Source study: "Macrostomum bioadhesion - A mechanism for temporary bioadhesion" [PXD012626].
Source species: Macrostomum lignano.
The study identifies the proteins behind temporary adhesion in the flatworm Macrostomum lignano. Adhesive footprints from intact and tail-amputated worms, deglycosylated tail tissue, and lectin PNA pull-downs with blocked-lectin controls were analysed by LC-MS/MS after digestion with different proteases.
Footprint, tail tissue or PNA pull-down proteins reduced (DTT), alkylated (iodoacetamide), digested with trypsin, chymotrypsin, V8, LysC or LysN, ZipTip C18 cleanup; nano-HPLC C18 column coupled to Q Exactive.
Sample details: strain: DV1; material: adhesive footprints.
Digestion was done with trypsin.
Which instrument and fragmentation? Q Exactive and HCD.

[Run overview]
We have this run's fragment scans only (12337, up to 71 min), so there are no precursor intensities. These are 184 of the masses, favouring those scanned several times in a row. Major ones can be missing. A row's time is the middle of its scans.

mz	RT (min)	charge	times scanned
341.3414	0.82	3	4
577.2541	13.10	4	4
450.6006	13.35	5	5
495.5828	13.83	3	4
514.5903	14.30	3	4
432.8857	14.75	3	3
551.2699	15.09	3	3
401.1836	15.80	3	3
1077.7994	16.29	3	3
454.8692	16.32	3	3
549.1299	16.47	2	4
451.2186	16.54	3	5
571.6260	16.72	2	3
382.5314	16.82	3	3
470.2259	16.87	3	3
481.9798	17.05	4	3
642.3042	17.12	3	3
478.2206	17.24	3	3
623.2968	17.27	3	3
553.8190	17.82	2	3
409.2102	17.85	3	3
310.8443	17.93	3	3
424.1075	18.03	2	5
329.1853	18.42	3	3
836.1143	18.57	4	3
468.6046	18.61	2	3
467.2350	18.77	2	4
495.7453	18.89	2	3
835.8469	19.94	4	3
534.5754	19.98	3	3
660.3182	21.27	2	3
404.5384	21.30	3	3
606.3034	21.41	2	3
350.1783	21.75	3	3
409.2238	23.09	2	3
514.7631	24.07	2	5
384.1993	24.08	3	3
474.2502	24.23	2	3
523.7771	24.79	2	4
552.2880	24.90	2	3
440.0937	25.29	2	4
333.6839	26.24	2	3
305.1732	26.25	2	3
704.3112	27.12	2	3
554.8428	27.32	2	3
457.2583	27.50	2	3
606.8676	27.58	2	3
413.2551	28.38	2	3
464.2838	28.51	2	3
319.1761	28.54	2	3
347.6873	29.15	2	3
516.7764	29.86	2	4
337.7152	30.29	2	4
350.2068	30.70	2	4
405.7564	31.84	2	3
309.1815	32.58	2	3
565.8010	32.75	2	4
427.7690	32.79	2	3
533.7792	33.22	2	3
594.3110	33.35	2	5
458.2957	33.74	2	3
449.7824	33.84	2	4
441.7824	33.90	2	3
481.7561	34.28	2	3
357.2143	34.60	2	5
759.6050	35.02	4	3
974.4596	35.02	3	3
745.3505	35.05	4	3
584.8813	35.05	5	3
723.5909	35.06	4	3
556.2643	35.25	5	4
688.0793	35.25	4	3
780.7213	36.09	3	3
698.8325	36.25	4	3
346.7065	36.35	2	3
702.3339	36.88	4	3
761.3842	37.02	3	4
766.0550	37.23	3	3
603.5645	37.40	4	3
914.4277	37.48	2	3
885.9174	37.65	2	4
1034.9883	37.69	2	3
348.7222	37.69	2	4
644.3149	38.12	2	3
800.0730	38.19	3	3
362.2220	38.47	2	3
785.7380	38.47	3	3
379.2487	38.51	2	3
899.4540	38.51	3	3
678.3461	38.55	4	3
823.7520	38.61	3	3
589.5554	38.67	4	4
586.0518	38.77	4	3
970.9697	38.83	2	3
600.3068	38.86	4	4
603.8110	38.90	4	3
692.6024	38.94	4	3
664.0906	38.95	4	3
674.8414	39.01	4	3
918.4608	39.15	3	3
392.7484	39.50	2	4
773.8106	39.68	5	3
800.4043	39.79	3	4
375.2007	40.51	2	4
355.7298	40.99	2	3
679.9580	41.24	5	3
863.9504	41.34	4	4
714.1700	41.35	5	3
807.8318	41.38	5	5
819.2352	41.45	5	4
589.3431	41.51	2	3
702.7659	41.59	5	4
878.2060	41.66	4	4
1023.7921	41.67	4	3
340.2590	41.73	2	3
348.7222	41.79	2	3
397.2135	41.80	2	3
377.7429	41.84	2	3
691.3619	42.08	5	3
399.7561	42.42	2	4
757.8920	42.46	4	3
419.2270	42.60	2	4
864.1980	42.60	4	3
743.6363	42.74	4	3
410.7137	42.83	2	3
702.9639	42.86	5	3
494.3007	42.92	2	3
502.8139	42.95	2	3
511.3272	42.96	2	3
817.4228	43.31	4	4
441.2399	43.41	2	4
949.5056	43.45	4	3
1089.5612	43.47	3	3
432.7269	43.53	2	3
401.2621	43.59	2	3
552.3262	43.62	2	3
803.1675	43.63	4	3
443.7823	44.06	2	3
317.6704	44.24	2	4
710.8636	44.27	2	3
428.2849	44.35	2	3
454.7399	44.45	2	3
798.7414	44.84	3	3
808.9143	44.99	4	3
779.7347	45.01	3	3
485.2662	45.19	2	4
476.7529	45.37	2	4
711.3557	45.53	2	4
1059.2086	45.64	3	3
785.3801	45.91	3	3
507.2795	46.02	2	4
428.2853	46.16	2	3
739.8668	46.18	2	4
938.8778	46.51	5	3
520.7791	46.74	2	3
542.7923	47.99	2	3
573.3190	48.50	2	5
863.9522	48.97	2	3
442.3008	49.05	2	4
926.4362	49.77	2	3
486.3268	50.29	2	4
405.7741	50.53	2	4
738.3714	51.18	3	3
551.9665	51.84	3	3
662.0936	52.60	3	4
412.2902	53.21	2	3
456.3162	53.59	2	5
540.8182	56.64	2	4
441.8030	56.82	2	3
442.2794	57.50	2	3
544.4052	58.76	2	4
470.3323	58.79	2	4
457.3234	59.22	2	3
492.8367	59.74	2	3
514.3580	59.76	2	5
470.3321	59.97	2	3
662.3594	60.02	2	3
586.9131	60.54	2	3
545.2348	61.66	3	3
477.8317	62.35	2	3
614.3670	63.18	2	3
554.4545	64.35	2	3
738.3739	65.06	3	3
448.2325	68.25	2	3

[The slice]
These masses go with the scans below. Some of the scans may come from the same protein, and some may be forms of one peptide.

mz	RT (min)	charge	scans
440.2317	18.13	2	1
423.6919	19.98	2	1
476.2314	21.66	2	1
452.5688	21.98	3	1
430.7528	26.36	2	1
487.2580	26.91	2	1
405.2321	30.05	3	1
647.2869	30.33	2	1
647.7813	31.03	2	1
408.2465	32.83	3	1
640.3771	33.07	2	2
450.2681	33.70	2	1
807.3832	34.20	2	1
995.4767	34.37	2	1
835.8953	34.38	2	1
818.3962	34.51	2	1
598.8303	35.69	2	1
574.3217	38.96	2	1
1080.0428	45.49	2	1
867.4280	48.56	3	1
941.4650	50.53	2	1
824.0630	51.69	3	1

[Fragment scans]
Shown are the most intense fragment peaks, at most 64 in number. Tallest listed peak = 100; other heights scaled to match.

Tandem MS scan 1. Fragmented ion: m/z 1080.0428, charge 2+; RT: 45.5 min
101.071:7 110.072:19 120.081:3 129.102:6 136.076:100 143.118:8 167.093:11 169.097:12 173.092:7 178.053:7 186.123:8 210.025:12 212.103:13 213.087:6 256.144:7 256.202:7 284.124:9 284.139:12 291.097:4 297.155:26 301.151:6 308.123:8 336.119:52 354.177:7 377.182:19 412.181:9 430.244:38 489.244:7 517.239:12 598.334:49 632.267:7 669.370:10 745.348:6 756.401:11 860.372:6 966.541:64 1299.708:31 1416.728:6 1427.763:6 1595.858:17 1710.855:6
Peptide: DGYIDPAQGYLPLSAPAPWK
Match confidence: 99%
Source protein: Uncharacterized protein (BOX15_Mlig014741g1, A0A267E3X1)
Explained peaks:
| m/z | ion |
|---|---|
| 430.24 | y3 +PWK |
| 598.33 | y5 +PA |
| 669.37 | y6 +A |
| 756.40 | y7 +S |
| 966.54 | y9 +PL |
| 1299.71 | y12 +GYL |
| 1427.76 | y13 +Q |
| 1595.86 | y15 +PA |
| 336.12 | b3 +DGY |
| 860.37 | b8 |
| 129.10 | y1-H2O |
| 308.12 | a3 |
| 169.10 | int(PA) |
| 213.09 | int(DP) |
| 256.14 | int(PW-CO) |
| 284.12 | int(DPA) |
| 284.14 | int(PW) |
| 297.16 | int(PAQ) |
| 354.18 | int(PAQG) |
| 412.18 | int(DPAQ) |
| 517.24 | int(PAQGY) |
| 101.07 | imm. Q |
| 136.08 | imm. Y |

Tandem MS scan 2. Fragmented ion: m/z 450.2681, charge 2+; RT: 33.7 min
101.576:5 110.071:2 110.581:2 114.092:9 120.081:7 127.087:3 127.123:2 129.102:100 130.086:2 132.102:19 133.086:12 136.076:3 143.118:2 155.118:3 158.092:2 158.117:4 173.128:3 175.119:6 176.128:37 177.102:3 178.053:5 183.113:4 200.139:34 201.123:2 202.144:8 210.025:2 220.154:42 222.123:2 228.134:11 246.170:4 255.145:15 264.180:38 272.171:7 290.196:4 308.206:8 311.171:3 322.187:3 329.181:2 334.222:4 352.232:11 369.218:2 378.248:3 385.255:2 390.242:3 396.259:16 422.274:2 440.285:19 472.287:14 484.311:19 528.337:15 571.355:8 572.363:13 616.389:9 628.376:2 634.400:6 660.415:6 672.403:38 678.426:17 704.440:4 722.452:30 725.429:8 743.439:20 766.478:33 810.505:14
Peptide: unknown

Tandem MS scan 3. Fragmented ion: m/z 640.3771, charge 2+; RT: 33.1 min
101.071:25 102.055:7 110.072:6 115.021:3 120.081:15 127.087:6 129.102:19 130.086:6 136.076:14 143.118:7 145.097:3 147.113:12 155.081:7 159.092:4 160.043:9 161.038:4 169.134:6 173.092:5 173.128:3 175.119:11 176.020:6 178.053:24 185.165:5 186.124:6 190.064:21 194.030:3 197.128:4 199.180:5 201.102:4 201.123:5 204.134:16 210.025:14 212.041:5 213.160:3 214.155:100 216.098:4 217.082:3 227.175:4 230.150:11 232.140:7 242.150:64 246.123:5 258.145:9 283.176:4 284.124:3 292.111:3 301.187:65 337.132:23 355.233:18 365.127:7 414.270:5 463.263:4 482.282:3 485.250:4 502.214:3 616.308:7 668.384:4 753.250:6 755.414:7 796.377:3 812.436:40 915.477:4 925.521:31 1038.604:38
Peptide: [Carbamidomethyl]-AIILGSSVHIGR
Match confidence: 50%
Next best: something unlisted - 50%
Source protein: Uncharacterized protein (BOX15_Mlig030311g1, A0A267EQS8), if the peptide is right
Explained peaks:
| m/z | ion |
|---|---|
| 175.12 | y1 +R |
| 232.14 | y2 +G |
| 482.28 | y4 +HI |
| 668.38 | y6 +SV |
| 755.41 | y7 +S |
| 812.44 | y8 +G |
| 925.52 | y9 +L |
| 463.26 | y9++ |
| 1038.60 | y10 +I |
| 242.15 | b2 +[Carbamidomethyl]-AI |
| 355.23 | b3 +I |
| 101.07 | a1 |
| 214.16 | a2 |
| 199.18 | int(II-CO) |
| 227.18 | int(II) |
| 258.15 | int(LGS) |
| 110.07 | imm. H |

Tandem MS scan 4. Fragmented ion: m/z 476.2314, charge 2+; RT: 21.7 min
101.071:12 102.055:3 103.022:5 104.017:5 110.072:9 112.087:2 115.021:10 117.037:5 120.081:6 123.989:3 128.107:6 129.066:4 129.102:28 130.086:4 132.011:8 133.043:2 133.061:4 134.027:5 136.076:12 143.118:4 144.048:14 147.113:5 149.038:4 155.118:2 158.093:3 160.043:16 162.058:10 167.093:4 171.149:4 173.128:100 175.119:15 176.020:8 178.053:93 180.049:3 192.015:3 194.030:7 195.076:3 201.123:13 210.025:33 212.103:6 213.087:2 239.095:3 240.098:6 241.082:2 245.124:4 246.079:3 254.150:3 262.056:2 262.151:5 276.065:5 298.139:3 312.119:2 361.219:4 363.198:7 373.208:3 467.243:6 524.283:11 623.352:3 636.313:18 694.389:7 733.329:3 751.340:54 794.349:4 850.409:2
Peptide: TVDC[Carbamidomethyl]LTSR
Match confidence: 99%
Source protein: Translation elongation factor EF1B beta/delta subunit guanine nucleotide exchange domain-containing protein (BOX15_Mlig005313g2, A0A267GLP4)
Explained peaks:
| m/z | ion |
|---|---|
| 175.12 | y1 +R |
| 262.15 | y2 +S |
| 363.20 | y3 +T |
| 636.31 | y5 +C[Carbamidomethyl]L |
| 751.34 | y6 +D |
| 850.41 | y7 +V |
| 201.12 | b2 +TV |
| 158.09 | y1-NH3 |
| 245.12 | y2-NH3 |
| 733.33 | y6-H2O |
| 298.14 | b3-H2O |
| 173.13 | a2 |
| 112.09 | imm. R-NH3 |
| 133.04 | imm. C(cam) |

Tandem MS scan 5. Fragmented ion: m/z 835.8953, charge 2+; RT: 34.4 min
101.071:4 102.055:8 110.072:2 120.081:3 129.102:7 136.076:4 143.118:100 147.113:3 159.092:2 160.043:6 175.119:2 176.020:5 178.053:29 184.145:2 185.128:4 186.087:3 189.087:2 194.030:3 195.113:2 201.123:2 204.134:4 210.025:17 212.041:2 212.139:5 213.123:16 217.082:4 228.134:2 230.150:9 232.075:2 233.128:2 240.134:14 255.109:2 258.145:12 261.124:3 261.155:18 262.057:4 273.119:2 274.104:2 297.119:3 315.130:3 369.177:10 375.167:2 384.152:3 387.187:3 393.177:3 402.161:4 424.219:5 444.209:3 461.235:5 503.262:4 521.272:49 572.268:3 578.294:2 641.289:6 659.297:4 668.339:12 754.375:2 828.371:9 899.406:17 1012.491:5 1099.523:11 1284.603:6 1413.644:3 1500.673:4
Peptide: [Carbamidomethyl]-LSEGQSIAC[Carbamidomethyl]FPYGGK
Match confidence: 85%
Next best: something unlisted - 15%
Source protein: Uncharacterized protein (BOX15_Mlig030311g1, A0A267EQS8)
Explained peaks:
| m/z | ion |
|---|---|
| 147.11 | y1 +K |
| 204.13 | y2 +G |
| 261.16 | y3 +G |
| 424.22 | y4 +Y |
| 521.27 | y5 +P |
| 668.34 | y6 +F |
| 828.37 | y7 +C[Carbamidomethyl] |
| 899.41 | y8 +A |
| 1012.49 | y9 +I |
| 1099.52 | y10 +S |
| 1284.60 | y12 +GQ |
| 1413.64 | y13 +E |
| 1500.67 | y14 +S |
| 258.15 | b2 +[Carbamidomethyl]-LS |
| 387.19 | b3 +E |
| 444.21 | b4 +G |
| 572.27 | b5 +Q |
| 659.30 | b6 +S |
| 129.10 | y1-H2O |
| 240.13 | b2-H2O |
| 369.18 | b3-H2O |
| 641.29 | b6-H2O |
| 754.38 | b7-H2O |
| 143.12 | a1 |
| 230.15 | a2 |
| 185.13 | int(IA) |
| 186.09 | int(GQ) |
| 189.09 | int(SE-CO) |
| 201.12 | int(SI) |
| 217.08 | int(SE) |
| 232.08 | int(AC[Carbamidomethyl]) |
| 233.13 | int(PY-CO) |
| 255.11 | int(GQS-H2O) |
| 261.12 | int(PY) |
| 273.12 | int(GQS) |
| 274.10 | int(SEG) |
| 297.12 | int(EGQ-H2O) |
| 315.13 | int(EGQ) |
| 375.17 | int(PYGG) |
| 402.16 | int(SEGQ) |
| 101.07 | imm. Q |
| 102.06 | imm. E |
| 120.08 | imm. F |
| 136.08 | imm. Y |

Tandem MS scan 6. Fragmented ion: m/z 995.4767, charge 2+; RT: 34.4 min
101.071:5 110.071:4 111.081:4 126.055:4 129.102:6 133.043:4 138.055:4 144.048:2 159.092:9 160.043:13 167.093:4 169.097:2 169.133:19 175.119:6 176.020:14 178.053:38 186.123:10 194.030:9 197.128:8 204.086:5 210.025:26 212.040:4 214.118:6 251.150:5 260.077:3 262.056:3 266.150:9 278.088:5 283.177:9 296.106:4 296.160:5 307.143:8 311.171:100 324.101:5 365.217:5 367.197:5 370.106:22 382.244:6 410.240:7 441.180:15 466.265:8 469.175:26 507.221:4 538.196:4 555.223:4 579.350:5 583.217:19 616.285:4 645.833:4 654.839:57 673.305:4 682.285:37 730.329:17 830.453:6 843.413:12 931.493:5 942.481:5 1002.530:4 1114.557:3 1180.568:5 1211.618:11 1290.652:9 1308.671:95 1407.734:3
Peptide: C[Pyro-carbamidomethyl]EPVNVPPTAVIGGHTAC[Carbamidomethyl]K
Match confidence: 70%
Next best: something unlisted - 30%
Source protein: Uncharacterized protein (BOX15_Mlig030311g1, A0A267EQS8), if the peptide is right
Explained peaks:
| m/z | ion |
|---|---|
| 307.14 | y2 +C[Carbamidomethyl]K |
| 616.29 | y5 +HTA |
| 673.31 | y6 +G |
| 730.33 | y7 +G |
| 843.41 | y8 +I |
| 942.48 | y9 +V |
| 1114.56 | y11 +TA |
| 1211.62 | y12 +P |
| 1308.67 | y13 +P |
| 654.84 | y13++ |
| 1407.73 | y14 +V |
| 370.11 | b3 +C[Pyro-carbamidomethyl]EP |
| 469.18 | b4 +V |
| 583.22 | b5 +N |
| 682.29 | b6 +V |
| 129.10 | y1-H2O |
| 1290.65 | y13-H2O |
| 645.83 | y13-H2O++ |
| 441.18 | a4 |
| 555.22 | a5 |
| 169.13 | int(PV-CO) |
| 186.12 | int(VN-CO) |
| 197.13 | int(PV) |
| 214.12 | int(VN) |
| 296.16 | int(PPT) |
| 311.17 | int(PVN) |
| 367.20 | int(PPTA) |
| 410.24 | int(PVNV) |
| 466.27 | int(PPTAV) |
| 579.35 | int(PPTAVI) |
| 110.07 | imm. H |
| 133.04 | imm. C(cam) |

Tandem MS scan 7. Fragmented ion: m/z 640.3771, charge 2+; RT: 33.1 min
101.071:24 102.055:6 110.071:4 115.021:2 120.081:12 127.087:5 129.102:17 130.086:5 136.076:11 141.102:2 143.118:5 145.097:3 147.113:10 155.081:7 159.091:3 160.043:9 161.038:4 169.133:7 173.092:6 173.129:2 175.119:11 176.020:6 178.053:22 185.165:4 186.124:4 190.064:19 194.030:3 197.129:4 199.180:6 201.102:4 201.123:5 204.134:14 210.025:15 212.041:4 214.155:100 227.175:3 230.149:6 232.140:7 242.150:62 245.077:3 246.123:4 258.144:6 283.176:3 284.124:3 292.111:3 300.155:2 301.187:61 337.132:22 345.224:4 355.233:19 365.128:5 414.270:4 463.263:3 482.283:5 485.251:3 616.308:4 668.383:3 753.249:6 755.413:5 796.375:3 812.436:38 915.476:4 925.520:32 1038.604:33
Peptide: [Carbamidomethyl]-AIILGSSVHIGR
Match confidence: 60%
Next best: something unlisted - 40%
Source protein: Uncharacterized protein (BOX15_Mlig030311g1, A0A267EQS8), if the peptide is right
Explained peaks:
| m/z | ion |
|---|---|
| 175.12 | y1 +R |
| 232.14 | y2 +G |
| 345.22 | y3 +I |
| 482.28 | y4 +H |
| 668.38 | y6 +SV |
| 755.41 | y7 +S |
| 812.44 | y8 +G |
| 925.52 | y9 +L |
| 463.26 | y9++ |
| 1038.60 | y10 +I |
| 242.15 | b2 +[Carbamidomethyl]-AI |
| 355.23 | b3 +I |
| 101.07 | a1 |
| 214.16 | a2 |
| 199.18 | int(II-CO) |
| 227.18 | int(II) |
| 258.14 | int(LGS) |
| 110.07 | imm. H |

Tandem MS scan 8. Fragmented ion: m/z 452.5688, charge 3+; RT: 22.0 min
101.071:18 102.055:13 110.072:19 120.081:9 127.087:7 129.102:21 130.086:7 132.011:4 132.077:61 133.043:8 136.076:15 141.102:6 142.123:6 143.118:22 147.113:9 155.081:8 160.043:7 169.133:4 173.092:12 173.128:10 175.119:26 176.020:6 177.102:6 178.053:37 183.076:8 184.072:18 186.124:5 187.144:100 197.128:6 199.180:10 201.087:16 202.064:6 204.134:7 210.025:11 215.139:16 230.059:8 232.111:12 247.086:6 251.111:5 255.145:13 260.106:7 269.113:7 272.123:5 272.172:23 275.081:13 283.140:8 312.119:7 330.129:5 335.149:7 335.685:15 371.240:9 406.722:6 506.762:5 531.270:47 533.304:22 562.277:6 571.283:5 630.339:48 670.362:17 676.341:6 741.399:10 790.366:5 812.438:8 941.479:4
Peptide: TIEAEAAHGTVTR
Match confidence: 99%
Source protein: isocitrate dehydrogenase (NADP(+)) (A0A1I8GIT1)
Explained peaks:
| m/z | ion |
|---|---|
| 175.12 | y1 +R |
| 533.30 | y5 |
| 670.36 | y6 +H |
| 335.69 | y6++ |
| 741.40 | y7 +A |
| 812.44 | y8 +A |
| 406.72 | y8++ |
| 941.48 | y9 +E |
| 506.76 | y10++ +A |
| 571.28 | y11++ +E |
| 215.14 | b2 +TI |
| 562.28 | y11-H2O++ |
| 197.13 | b2-H2O |
| 187.14 | a2 |
| 272.12 | int(AEA) |
| 312.12 | int(EAE-H2O) |
| 330.13 | int(EAE) |
| 102.06 | imm. E |
| 110.07 | imm. H |

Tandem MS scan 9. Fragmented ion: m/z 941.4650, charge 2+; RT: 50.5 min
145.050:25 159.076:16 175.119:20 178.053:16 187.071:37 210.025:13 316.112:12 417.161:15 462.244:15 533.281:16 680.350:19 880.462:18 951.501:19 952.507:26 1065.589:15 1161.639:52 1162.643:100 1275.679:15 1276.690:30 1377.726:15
Peptide: GEETSTNPIASIFAWTR as its M+2 isotope
Match confidence: 99%
Source protein: isocitrate dehydrogenase (NADP(+)) (A0A1I8GIT1)
Explained peaks:
| m/z | ion |
|---|---|
| 175.12 | y1 +R |
| 462.24 | y3 +WT |
| 533.28 | y4 +A |
| 680.35 | y5 +F |
| 880.46 | y7 +SI |
| 951.50 | y8 +A |
| 1161.64 | y10 +PI |
| 1275.68 | y11 +N |
| 187.07 | b2 +GE |
| 316.11 | b3 +E |
| 417.16 | b4 +T |
| 159.08 | a2 |
| 952.51 | y8 iso1 |
| 1162.64 | y10 iso1 |
| 1276.69 | y11 iso1 |

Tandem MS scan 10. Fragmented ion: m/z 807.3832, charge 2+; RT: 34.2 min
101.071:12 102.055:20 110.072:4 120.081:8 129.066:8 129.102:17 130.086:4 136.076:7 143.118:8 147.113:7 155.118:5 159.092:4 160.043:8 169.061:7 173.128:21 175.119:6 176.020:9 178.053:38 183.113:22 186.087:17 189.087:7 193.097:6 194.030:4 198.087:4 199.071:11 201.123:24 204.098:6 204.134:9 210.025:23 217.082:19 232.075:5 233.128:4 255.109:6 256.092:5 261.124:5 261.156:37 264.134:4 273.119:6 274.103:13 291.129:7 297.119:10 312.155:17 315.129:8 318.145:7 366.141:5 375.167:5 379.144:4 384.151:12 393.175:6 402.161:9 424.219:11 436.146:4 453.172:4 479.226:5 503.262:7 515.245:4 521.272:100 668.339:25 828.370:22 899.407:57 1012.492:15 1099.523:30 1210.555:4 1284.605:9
Compared with scan 5, this peptide measures about 57.02 Da lighter. Shared peaks include scan 5's y4, y5, y6, y7, y8, y9, y10 and y12. Shifted by that mass: scan 5's b2 to 201.12, b5 to 515.25.
Peptide: LSEGQSIAC[Carbamidomethyl]FPYGGK
Match confidence: 99%
Source protein: Uncharacterized protein (BOX15_Mlig030311g1, A0A267EQS8)
Explained peaks:
| m/z | ion |
|---|---|
| 147.11 | y1 +K |
| 204.13 | y2 +G |
| 261.16 | y3 +G |
| 424.22 | y4 +Y |
| 521.27 | y5 +P |
| 668.34 | y6 +F |
| 828.37 | y7 +C[Carbamidomethyl] |
| 899.41 | y8 +A |
| 1012.49 | y9 +I |
| 1099.52 | y10 +S |
| 1284.61 | y12 +GQ |
| 201.12 | b2 +LS |
| 515.25 | b5 +EGQ |
| 129.10 | y1-H2O |
| 130.09 | y1-NH3 |
| 1210.56 | y11-NH3 |
| 183.11 | b2-H2O |
| 312.16 | b3-H2O |
| 173.13 | a2 |
| 186.09 | int(GQ) |
| 189.09 | int(SE-CO) |
| 199.07 | int(SE-H2O) |
| 217.08 | int(SE) |
| 232.08 | int(AC[Carbamidomethyl]) |
| 233.13 | int(PY-CO) |
| 255.11 | int(GQS-H2O) |
| 256.09 | int(SEG-H2O) |
| 261.12 | int(PY) |
| 273.12 | int(GQS) |
| 274.10 | int(SEG) |
| 297.12 | int(EGQ-H2O) |
| 315.13 | int(EGQ) |
| 318.15 | int(PYG) |
| 375.17 | int(PYGG) |
| 379.14 | int(AC[Carbamidomethyl]F) |
| 402.16 | int(SEGQ) |
| 101.07 | imm. Q |
| 102.06 | imm. E |
| 120.08 | imm. F |
| 136.08 | imm. Y |

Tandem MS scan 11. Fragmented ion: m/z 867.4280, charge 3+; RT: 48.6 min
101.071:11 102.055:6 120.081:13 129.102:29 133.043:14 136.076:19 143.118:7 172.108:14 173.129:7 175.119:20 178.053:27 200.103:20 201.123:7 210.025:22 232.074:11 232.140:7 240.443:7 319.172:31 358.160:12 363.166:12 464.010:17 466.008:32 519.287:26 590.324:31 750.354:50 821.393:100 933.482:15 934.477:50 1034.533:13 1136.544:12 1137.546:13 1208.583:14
Peptide: KTTTSAETLTC[Carbamidomethyl]LEDLIAC[Carbamidomethyl]ASISGR as its M+2 isotope
Match confidence: 90%
Source protein: CTCK domain-containing protein (BOX15_Mlig003285g2, A0A267DH00)
Explained peaks:
| m/z | ion |
|---|---|
| 175.12 | y1 +R |
| 232.14 | y2 +G |
| 319.17 | y3 +S |
| 750.35 | y7 |
| 821.39 | y8 +A |
| 934.48 | y9 +I |
| 933.48 | b9 |
| 1034.53 | b10 +T |
| 173.13 | int(SI-CO) |
| 201.12 | int(SI) |
| 232.07 | int(AC[Carbamidomethyl]) |
| 358.16 | int(LED) |
| 102.06 | imm. E |
| 133.04 | imm. C(cam) |

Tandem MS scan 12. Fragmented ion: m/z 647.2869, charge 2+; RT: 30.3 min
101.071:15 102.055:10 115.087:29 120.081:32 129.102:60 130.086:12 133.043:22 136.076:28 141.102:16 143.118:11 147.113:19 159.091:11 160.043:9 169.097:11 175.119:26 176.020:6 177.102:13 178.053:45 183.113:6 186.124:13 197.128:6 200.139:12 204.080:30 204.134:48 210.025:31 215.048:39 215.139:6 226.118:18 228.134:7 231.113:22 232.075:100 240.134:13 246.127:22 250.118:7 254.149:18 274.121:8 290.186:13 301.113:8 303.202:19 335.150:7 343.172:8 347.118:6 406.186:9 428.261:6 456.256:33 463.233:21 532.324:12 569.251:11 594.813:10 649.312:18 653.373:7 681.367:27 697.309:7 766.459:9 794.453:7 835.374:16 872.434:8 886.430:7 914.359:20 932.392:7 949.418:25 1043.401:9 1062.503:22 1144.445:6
Peptide: AC[Carbamidomethyl]INGEWC[Carbamidomethyl]VGK
Match confidence: 99%
Source protein: Uncharacterized protein (BOX15_Mlig030311g1, A0A267EQS8)
Explained peaks:
| m/z | ion |
|---|---|
| 147.11 | y1 +K |
| 204.13 | y2 +G |
| 303.20 | y3 +V |
| 463.23 | y4 +C[Carbamidomethyl] |
| 649.31 | y5 +W |
| 835.37 | y7 +GE |
| 949.42 | y8 +N |
| 1062.50 | y9 +I |
| 232.08 | b2 +AC[Carbamidomethyl] |
| 129.10 | y1-H2O |
| 130.09 | y1-NH3 |
| 186.12 | y2-H2O |
| 932.39 | y8-NH3 |
| 204.08 | a2 |
| 301.11 | int(NGE) |
| 102.06 | imm. E |
| 133.04 | imm. C(cam) |
| 159.09 | imm. W |

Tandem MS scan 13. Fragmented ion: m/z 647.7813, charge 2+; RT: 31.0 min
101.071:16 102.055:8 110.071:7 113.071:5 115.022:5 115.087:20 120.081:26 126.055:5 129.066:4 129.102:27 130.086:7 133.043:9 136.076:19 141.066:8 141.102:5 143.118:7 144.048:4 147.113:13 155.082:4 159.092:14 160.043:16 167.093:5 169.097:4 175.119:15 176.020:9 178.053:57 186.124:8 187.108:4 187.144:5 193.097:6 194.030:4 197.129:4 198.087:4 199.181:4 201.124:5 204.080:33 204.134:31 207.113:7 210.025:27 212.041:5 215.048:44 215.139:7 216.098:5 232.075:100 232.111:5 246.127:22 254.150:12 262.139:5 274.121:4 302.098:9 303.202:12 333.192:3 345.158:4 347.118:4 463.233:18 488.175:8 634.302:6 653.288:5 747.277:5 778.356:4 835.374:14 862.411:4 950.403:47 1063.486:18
Compared with scan 12, the neutral mass is about 0.99 Da heavier. The peaks in common include scan 12's b2, y1, y2, y3, y4 and y7. Moved by the same mass: scan 12's y8 to 950.40, y9 to 1063.49.
Peptide: AC[Carbamidomethyl]IN[Deamidated]GEWC[Carbamidomethyl]VGK
Match confidence: 99%
Source protein: Uncharacterized protein (BOX15_Mlig030311g1, A0A267EQS8)
Explained peaks:
| m/z | ion |
|---|---|
| 147.11 | y1 +K |
| 204.13 | y2 +G |
| 303.20 | y3 +V |
| 463.23 | y4 +C[Carbamidomethyl] |
| 778.36 | y6 +EW |
| 835.37 | y7 +G |
| 950.40 | y8 +N[Deamidated] |
| 1063.49 | y9 +I |
| 232.08 | b2 +AC[Carbamidomethyl] |
| 345.16 | b3 +I |
| 129.10 | y1-H2O |
| 130.09 | y1-NH3 |
| 186.12 | y2-H2O |
| 187.11 | y2-NH3 |
| 204.08 | a2 |
| 302.10 | int(N[Deamidated]GE) |
| 488.18 | int(N[Deamidated]GEW) |
| 102.06 | imm. E |
| 133.04 | imm. C(cam) |
| 159.09 | imm. W |

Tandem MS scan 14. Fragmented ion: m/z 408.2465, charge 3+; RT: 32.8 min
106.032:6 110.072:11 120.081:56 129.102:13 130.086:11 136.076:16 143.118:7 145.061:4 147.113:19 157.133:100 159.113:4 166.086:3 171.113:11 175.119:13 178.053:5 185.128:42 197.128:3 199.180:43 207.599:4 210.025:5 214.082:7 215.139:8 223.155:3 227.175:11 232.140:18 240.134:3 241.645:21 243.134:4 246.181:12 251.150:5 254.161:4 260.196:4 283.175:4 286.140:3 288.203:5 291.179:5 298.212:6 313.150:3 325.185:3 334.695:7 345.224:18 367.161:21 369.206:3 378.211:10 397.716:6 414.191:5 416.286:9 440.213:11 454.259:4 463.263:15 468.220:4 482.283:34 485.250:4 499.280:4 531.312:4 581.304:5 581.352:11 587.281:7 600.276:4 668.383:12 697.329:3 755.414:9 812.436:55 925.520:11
Peptide: AIILGSSVHIGR
Match confidence: 99%
Source protein: Uncharacterized protein (BOX15_Mlig030311g1, A0A267EQS8)
Explained peaks:
| m/z | ion |
|---|---|
| 175.12 | y1 +R |
| 232.14 | y2 +G |
| 345.22 | y3 +I |
| 482.28 | y4 +H |
| 241.65 | y4++ |
| 581.35 | y5 +V |
| 291.18 | y5++ |
| 668.38 | y6 +S |
| 334.70 | y6++ |
| 755.41 | y7 +S |
| 378.21 | y7++ |
| 812.44 | y8 +G |
| 925.52 | y9 +L |
| 463.26 | y9++ |
| 185.13 | b2 +AI |
| 298.21 | b3 +I |
| 369.21 | y7-H2O++ |
| 397.72 | y8-H2O++ |
| 454.26 | y9-H2O++ |
| 157.13 | a2 |
| 143.12 | int(LG-CO) |
| 145.06 | int(GS) |
| 171.11 | int(LG) |
| 199.18 | int(II-CO) |
| 223.16 | int(HI-CO) |
| 227.18 | int(II) |
| 251.15 | int(HI) |
| 110.07 | imm. H |

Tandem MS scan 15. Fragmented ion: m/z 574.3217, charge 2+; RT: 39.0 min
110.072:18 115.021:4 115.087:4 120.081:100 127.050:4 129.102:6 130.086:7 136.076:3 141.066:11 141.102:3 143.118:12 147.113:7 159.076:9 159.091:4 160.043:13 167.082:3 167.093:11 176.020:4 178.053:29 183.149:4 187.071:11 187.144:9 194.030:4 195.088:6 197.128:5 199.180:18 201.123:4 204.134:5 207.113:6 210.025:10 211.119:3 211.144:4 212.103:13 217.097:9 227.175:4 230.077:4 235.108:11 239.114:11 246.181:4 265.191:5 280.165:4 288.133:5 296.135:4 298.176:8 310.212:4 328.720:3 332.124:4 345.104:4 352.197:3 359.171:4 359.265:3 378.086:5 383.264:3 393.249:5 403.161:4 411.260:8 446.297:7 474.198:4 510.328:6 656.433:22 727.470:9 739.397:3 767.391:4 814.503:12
Peptide: ADFSAPLSLVK
Match confidence: 99%
Source protein: CTCK domain-containing protein (BOX15_Mlig003285g2, A0A267DH00)
Explained peaks:
| m/z | ion |
|---|---|
| 147.11 | y1 +K |
| 246.18 | y2 +V |
| 359.27 | y3 +L |
| 446.30 | y4 +S |
| 656.43 | y6 +PL |
| 328.72 | y6++ |
| 727.47 | y7 +A |
| 814.50 | y8 +S |
| 187.07 | b2 +AD |
| 129.10 | y1-H2O |
| 130.09 | y1-NH3 |
| 403.16 | b4-H2O |
| 474.20 | b5-H2O |
| 159.08 | a2 |
| 280.17 | int(PLS-H2O) |
| 298.18 | int(PLS) |
| 411.26 | int(PLSL) |
| 510.33 | int(PLSLV) |
| 120.08 | imm. F |

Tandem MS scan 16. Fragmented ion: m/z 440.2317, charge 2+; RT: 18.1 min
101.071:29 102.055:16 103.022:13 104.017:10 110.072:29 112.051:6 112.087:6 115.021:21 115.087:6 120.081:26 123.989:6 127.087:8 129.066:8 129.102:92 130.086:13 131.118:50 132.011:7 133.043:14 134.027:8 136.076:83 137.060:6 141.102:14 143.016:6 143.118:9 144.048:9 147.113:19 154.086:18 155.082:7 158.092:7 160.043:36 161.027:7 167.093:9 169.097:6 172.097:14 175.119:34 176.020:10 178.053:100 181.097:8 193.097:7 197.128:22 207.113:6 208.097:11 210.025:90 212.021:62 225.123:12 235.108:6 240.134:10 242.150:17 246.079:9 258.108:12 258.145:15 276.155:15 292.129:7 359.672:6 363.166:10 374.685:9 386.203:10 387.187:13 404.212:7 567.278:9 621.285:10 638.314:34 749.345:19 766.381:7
Peptide: LQAYQEK
Match confidence: 99%
Source protein: Translation elongation factor EF1B beta/delta subunit guanine nucleotide exchange domain-containing protein (BOX15_Mlig005313g2, A0A267GLP4)
Explained peaks:
| m/z | ion |
|---|---|
| 147.11 | y1 +K |
| 276.16 | y2 +E |
| 404.21 | y3 +Q |
| 567.28 | y4 +Y |
| 638.31 | y5 +A |
| 242.15 | b2 +LQ |
| 129.10 | y1-H2O |
| 130.09 | y1-NH3 |
| 258.15 | y2-H2O |
| 386.20 | y3-H2O |
| 387.19 | y3-NH3 |
| 621.29 | y5-NH3 |
| 749.35 | y6-NH3 |
| 374.69 | y6-H2O++ |
| 225.12 | b2-NH3 |
| 363.17 | int(QAY) |
| 101.07 | imm. Q |
| 102.06 | imm. E |
| 136.08 | imm. Y |

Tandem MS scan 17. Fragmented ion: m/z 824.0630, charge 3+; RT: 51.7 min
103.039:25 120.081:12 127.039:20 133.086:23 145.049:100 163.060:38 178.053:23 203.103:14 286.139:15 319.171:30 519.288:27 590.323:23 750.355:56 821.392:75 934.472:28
Peptide: TTTSAETLTC[Carbamidomethyl]LEDLIAC[Carbamidomethyl]ASISGR
Match confidence: 90%
Source protein: CTCK domain-containing protein (BOX15_Mlig003285g2, A0A267DH00)
Explained peaks:
| m/z | ion |
|---|---|
| 319.17 | y3 +SGR |
| 519.29 | y5 +SI |
| 590.32 | y6 +A |
| 750.36 | y7 +C[Carbamidomethyl] |
| 821.39 | y8 +A |
| 934.47 | y9 +I |
| 203.10 | b2 +TT |
| 286.14 | b3-H2O |

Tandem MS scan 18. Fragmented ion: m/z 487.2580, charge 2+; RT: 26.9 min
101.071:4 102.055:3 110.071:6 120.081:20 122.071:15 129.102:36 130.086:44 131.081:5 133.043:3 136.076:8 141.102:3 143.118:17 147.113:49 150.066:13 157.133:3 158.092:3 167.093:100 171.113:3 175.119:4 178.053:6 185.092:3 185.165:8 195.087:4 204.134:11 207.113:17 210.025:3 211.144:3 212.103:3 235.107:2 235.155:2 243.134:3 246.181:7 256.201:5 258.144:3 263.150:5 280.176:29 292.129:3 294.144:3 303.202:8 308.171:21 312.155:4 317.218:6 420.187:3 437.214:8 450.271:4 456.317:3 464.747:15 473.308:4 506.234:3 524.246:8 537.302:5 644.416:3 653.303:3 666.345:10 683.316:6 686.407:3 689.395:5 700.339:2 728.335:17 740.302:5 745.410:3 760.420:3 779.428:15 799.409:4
Peptide: [Carbamidomethyl]-HLESFGVK
Match confidence: 80%
Next best: H[Carbamidomethyl]LESFGVK - 10%
The peaks do not settle the modification site.
Source protein: Uncharacterized protein (BOX15_Mlig014741g1, A0A267E3X1)
Explained peaks (top candidate):
| m/z | ion |
|---|---|
| 147.11 | y1 +K |
| 246.18 | y2 +V |
| 303.20 | y3 +G |
| 450.27 | y4 +F |
| 537.30 | y5 +S |
| 666.35 | y6 +E |
| 779.43 | y7 +L |
| 195.09 | b1 +[Carbamidomethyl]-H |
| 308.17 | b2 +L |
| 437.21 | b3 +E |
| 524.25 | b4 +S |
| 728.34 | b6 +FG |
| 129.10 | y1-H2O |
| 130.09 | y1-NH3 |
| 506.23 | b4-H2O |
| 653.30 | b5-H2O |
| 167.09 | a1 |
| 280.18 | a2 |
| 700.34 | a6 |
| 207.11 | int(SF-CO) |
| 235.11 | int(SF) |
| 243.13 | int(LE) |
| 292.13 | int(SFG) |
| 102.06 | imm. E |
| 110.07 | imm. H |
| 120.08 | imm. F |

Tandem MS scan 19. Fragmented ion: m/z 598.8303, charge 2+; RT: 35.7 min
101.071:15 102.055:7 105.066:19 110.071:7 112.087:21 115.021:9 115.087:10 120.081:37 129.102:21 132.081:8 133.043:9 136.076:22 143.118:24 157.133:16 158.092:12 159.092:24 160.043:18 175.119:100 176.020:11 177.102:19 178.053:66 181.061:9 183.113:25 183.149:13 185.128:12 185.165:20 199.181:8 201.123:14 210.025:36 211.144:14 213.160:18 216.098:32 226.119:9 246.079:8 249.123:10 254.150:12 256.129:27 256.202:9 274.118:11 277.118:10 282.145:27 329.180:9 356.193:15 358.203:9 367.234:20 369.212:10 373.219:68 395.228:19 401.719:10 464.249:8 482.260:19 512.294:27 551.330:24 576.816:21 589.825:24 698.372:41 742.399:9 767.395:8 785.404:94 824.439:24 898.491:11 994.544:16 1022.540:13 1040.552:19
Peptide: [Gln->pyro-Glu]-QVALSWRPTR
Match confidence: 98%
Source protein: Uncharacterized protein (BOX15_Mlig030311g1, A0A267EQS8)
Explained peaks:
| m/z | ion |
|---|---|
| 175.12 | y1 +R |
| 373.22 | y3 +PT |
| 358.20 | y5++ +WR |
| 401.72 | y6++ +S |
| 282.15 | b3 +[Gln->pyro-Glu]-QVA |
| 395.23 | b4 +L |
| 482.26 | b5 +S |
| 824.44 | b7 +WR |
| 1022.54 | b9 +PT |
| 158.09 | y1-NH3 |
| 356.19 | y3-NH3 |
| 512.29 | y4-NH3 |
| 698.37 | y5-NH3 |
| 785.40 | y6-NH3 |
| 898.49 | y7-NH3 |
| 464.25 | b5-H2O |
| 183.11 | a2 |
| 254.15 | a3 |
| 367.23 | a4 |
| 994.54 | a9 |
| 589.83 | parent-H2O++ |
| 157.13 | int(AL-CO) |
| 185.13 | int(AL) |
| 201.12 | int(LS) |
| 274.12 | int(SW) |
| 101.07 | imm. Q |
| 112.09 | imm. R-NH3 |
| 159.09 | imm. W |

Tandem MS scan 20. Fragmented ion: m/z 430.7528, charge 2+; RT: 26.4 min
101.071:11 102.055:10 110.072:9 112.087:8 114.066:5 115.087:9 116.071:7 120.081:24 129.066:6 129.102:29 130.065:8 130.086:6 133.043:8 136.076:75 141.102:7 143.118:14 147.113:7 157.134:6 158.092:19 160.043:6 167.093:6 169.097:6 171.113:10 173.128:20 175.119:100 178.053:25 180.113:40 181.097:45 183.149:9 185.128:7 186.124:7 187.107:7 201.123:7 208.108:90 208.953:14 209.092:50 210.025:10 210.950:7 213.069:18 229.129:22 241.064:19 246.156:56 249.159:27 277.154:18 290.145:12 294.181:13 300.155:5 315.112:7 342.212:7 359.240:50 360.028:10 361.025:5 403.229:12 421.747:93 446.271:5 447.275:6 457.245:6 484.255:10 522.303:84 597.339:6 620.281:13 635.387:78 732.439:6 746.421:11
Peptide: QPIYIAR
Match confidence: 99%
Source protein: Uncharacterized protein (BOX15_Mlig030311g1, A0A267EQS8)
Explained peaks:
| m/z | ion |
|---|---|
| 175.12 | y1 +R |
| 246.16 | y2 +A |
| 359.24 | y3 +I |
| 522.30 | y4 +Y |
| 635.39 | y5 +I |
| 732.44 | y6 +P |
| 158.09 | y1-NH3 |
| 229.13 | y2-NH3 |
| 342.21 | y3-NH3 |
| 208.11 | b2-H2O |
| 209.09 | b2-NH3 |
| 484.26 | b4-H2O |
| 597.34 | b5-H2O |
| 101.07 | a1 |
| 421.75 | parent-H2O++ |
| 157.13 | int(IA-CO) |
| 185.13 | int(IA) |
| 249.16 | int(IY-CO) |
| 277.15 | int(IY) |
| 112.09 | imm. R-NH3 |
| 136.08 | imm. Y |

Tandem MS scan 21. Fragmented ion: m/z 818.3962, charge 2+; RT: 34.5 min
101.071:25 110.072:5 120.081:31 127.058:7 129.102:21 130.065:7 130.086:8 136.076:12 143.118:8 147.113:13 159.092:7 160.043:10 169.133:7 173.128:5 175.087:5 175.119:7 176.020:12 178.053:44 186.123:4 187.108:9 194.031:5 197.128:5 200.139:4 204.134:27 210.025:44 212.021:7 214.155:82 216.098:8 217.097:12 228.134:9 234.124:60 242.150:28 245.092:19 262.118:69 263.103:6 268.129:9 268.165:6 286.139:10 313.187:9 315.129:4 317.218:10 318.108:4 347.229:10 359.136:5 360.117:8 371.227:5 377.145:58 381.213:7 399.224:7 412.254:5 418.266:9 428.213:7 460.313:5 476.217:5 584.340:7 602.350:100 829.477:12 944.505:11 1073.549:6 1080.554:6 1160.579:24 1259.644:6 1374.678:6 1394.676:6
Peptide: NFDVSEDGGIPSTIGK
Match confidence: 99%
Source protein: CTCK domain-containing protein (BOX15_Mlig003285g2, A0A267DH00)
Explained peaks:
| m/z | ion |
|---|---|
| 147.11 | y1 +K |
| 204.13 | y2 +G |
| 317.22 | y3 +I |
| 418.27 | y4 +T |
| 602.35 | y6 +PS |
| 829.48 | y9 +GGI |
| 944.51 | y10 +D |
| 1073.55 | y11 +E |
| 1160.58 | y12 +S |
| 1259.64 | y13 +V |
| 1374.68 | y14 +D |
| 262.12 | b2 +NF |
| 377.15 | b3 +D |
| 476.22 | b4 +V |
| 129.10 | y1-H2O |
| 130.09 | y1-NH3 |
| 186.12 | y2-H2O |
| 187.11 | y2-NH3 |
| 584.34 | y6-H2O |
| 245.09 | b2-NH3 |
| 359.14 | b3-H2O |
| 360.12 | b3-NH3 |
| 234.12 | a2 |
| 228.13 | int(GGI) |
| 263.10 | int(FD) |
| 268.13 | int(PST-H2O) |
| 268.17 | int(GIP) |
| 286.14 | int(PST) |
| 399.22 | int(IPST) |
| 120.08 | imm. F |

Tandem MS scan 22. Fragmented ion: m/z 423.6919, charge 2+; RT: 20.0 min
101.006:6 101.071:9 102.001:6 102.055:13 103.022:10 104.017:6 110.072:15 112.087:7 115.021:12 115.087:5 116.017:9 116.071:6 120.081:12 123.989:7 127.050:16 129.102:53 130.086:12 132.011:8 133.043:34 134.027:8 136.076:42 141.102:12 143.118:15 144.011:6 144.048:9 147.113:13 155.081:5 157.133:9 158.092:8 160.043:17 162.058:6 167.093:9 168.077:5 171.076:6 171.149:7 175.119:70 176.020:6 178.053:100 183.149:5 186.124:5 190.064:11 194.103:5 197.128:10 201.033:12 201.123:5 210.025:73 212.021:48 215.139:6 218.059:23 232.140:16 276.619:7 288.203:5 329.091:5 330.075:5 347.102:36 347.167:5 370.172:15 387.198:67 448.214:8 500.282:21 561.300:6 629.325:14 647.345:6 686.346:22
Peptide: C[Carbamidomethyl]GEIPDR
Match confidence: 99%
Source protein: Uncharacterized protein (BOX15_Mlig030311g1, A0A267EQS8)
Explained peaks:
| m/z | ion |
|---|---|
| 175.12 | y1 +R |
| 387.20 | y3 +PD |
| 500.28 | y4 +I |
| 629.33 | y5 +E |
| 686.35 | y6 +G |
| 218.06 | b2 +C[Carbamidomethyl]G |
| 347.10 | b3 +E |
| 158.09 | y1-NH3 |
| 370.17 | y3-NH3 |
| 329.09 | b3-H2O |
| 133.04 | a1 |
| 190.06 | a2 |
| 102.06 | imm. E |
| 112.09 | imm. R-NH3 |

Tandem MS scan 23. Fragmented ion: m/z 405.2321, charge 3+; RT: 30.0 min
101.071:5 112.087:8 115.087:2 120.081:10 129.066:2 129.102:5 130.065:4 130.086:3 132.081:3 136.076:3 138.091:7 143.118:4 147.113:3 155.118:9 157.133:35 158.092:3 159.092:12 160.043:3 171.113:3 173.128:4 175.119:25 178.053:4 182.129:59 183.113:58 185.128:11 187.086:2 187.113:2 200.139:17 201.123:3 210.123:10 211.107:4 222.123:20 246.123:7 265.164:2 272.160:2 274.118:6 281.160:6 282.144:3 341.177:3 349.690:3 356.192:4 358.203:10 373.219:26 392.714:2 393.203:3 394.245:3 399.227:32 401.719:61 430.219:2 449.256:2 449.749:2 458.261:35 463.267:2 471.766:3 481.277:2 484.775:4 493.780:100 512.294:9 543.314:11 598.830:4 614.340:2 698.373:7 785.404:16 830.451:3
Relative to scan 19, this peptide measures about 17.03 Da heavier. Recurring here: scan 19's y1, y3, y5++ and y6++.
Peptide: QVALSWRPTR
Match confidence: 99%
Source protein: Uncharacterized protein (BOX15_Mlig030311g1, A0A267EQS8)
Explained peaks:
| m/z | ion |
|---|---|
| 175.12 | y1 +R |
| 373.22 | y3 +PT |
| 187.11 | y3++ |
| 265.16 | y4++ +R |
| 358.20 | y5++ +W |
| 401.72 | y6++ +S |
| 458.26 | y7++ +L |
| 493.78 | y8++ +A |
| 543.31 | y9++ +V |
| 158.09 | y1-NH3 |
| 356.19 | y3-NH3 |
| 512.29 | y4-NH3 |
| 698.37 | y5-NH3 |
| 349.69 | y5-NH3++ |
| 785.40 | y6-NH3 |
| 392.71 | y6-H2O++ |
| 393.20 | y6-NH3++ |
| 449.26 | y7-H2O++ |
| 449.75 | y7-NH3++ |
| 484.78 | y8-H2O++ |
| 210.12 | b2-H2O |
| 211.11 | b2-NH3 |
| 281.16 | b3-H2O |
| 282.14 | b3-NH3 |
| 394.25 | b4-H2O |
| 481.28 | b5-H2O |
| 101.07 | a1 |
| 200.14 | a2 |
| 399.23 | parent-H2O+++ |
| 143.12 | int(VA-CO) |
| 157.13 | int(AL-CO) |
| 171.11 | int(VA) |
| 173.13 | int(LS-CO) |
| 183.11 | int(LS-H2O) |
| 185.13 | int(AL) |
| 201.12 | int(LS) |
| 246.12 | int(SW-CO) |
| 272.16 | int(ALS) |
| 274.12 | int(SW) |
| 430.22 | int(SWR) |
| 112.09 | imm. R-NH3 |
| 159.09 | imm. W |

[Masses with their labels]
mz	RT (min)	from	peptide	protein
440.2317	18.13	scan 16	LQAYQEK	Translation elongation factor EF1B beta/delta subunit guanine nucleotide exchange domain-containing protein (A0A267GLP4)
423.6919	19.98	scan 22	C[Carbamidomethyl]GEIPDR	Uncharacterized protein (A0A267EQS8)
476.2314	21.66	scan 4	TVDC[Carbamidomethyl]LTSR	Translation elongation factor EF1B beta/delta subunit guanine nucleotide exchange domain-containing protein (A0A267GLP4)
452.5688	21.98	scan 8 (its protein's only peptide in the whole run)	TIEAEAAHGTVTR	isocitrate dehydrogenase (NADP(+)) (A0A1I8GIT1) (rests on one peptide)
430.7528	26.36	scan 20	QPIYIAR	Uncharacterized protein (A0A267EQS8)
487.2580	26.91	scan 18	[Carbamidomethyl]-HLESFGVK (site uncertain)	Uncharacterized protein (A0A267E3X1)
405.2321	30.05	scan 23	QVALSWRPTR	Uncharacterized protein (A0A267EQS8)
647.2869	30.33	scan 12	AC[Carbamidomethyl]INGEWC[Carbamidomethyl]VGK	Uncharacterized protein (A0A267EQS8)
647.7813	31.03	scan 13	AC[Carbamidomethyl]IN[Deamidated]GEWC[Carbamidomethyl]VGK	Uncharacterized protein (A0A267EQS8)
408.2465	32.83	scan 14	AIILGSSVHIGR	Uncharacterized protein (A0A267EQS8)
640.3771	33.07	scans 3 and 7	[Carbamidomethyl]-AIILGSSVHIGR (uncertain)	Uncharacterized protein (A0A267EQS8), if the peptide is right
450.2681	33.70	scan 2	unassigned	-
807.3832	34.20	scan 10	LSEGQSIAC[Carbamidomethyl]FPYGGK	Uncharacterized protein (A0A267EQS8)
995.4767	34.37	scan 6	C[Pyro-carbamidomethyl]EPVNVPPTAVIGGHTAC[Carbamidomethyl]K (uncertain)	Uncharacterized protein (A0A267EQS8), if the peptide is right
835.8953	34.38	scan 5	[Carbamidomethyl]-LSEGQSIAC[Carbamidomethyl]FPYGGK	Uncharacterized protein (A0A267EQS8)
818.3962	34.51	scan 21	NFDVSEDGGIPSTIGK	CTCK domain-containing protein (A0A267DH00)
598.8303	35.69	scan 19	[Gln->pyro-Glu]-QVALSWRPTR	Uncharacterized protein (A0A267EQS8)
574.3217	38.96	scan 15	ADFSAPLSLVK	CTCK domain-containing protein (A0A267DH00)
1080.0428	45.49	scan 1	DGYIDPAQGYLPLSAPAPWK	Uncharacterized protein (A0A267E3X1)
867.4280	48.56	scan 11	KTTTSAETLTC[Carbamidomethyl]LEDLIAC[Carbamidomethyl]ASISGR as its M+2 isotope	CTCK domain-containing protein (A0A267DH00)
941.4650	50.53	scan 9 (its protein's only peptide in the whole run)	GEETSTNPIASIFAWTR as its M+2 isotope	isocitrate dehydrogenase (NADP(+)) (A0A1I8GIT1) (rests on one peptide)
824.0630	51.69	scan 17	TTTSAETLTC[Carbamidomethyl]LEDLIAC[Carbamidomethyl]ASISGR	CTCK domain-containing protein (A0A267DH00)

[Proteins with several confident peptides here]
- Scans 1 and 18: 2 peptides of Uncharacterized protein (BOX15_Mlig014741g1, A0A267E3X1). These scans cover residues 49-76 of its 126 residues.
- Scans 4 and 16: 2 peptides of Translation elongation factor EF1B beta/delta subunit guanine nucleotide exchange domain-containing protein (BOX15_Mlig005313g2, A0A267GLP4). These scans cover residues 76-83 and 142-148 of its 244 residues.
- Scans 5, 10, 12, 13, 14, 19, 20, 22 and 23: 6 peptides of Uncharacterized protein (BOX15_Mlig030311g1, A0A267EQS8). These scans cover residues 4-32 and 106-138 of its 152 residues. Scans 3, 6 and 7 may belong here too.
- Scans 8 and 9: 2 peptides of isocitrate dehydrogenase (NADP(+)) (A0A1I8GIT1). These scans cover residues 300-312 and 320-336 of its 518 residues.
- Scans 11, 15, 17 and 21: 4 peptides of CTCK domain-containing protein (BOX15_Mlig003285g2, A0A267DH00). These scans cover residues 56-71 and 91-125 of its 3866 residues.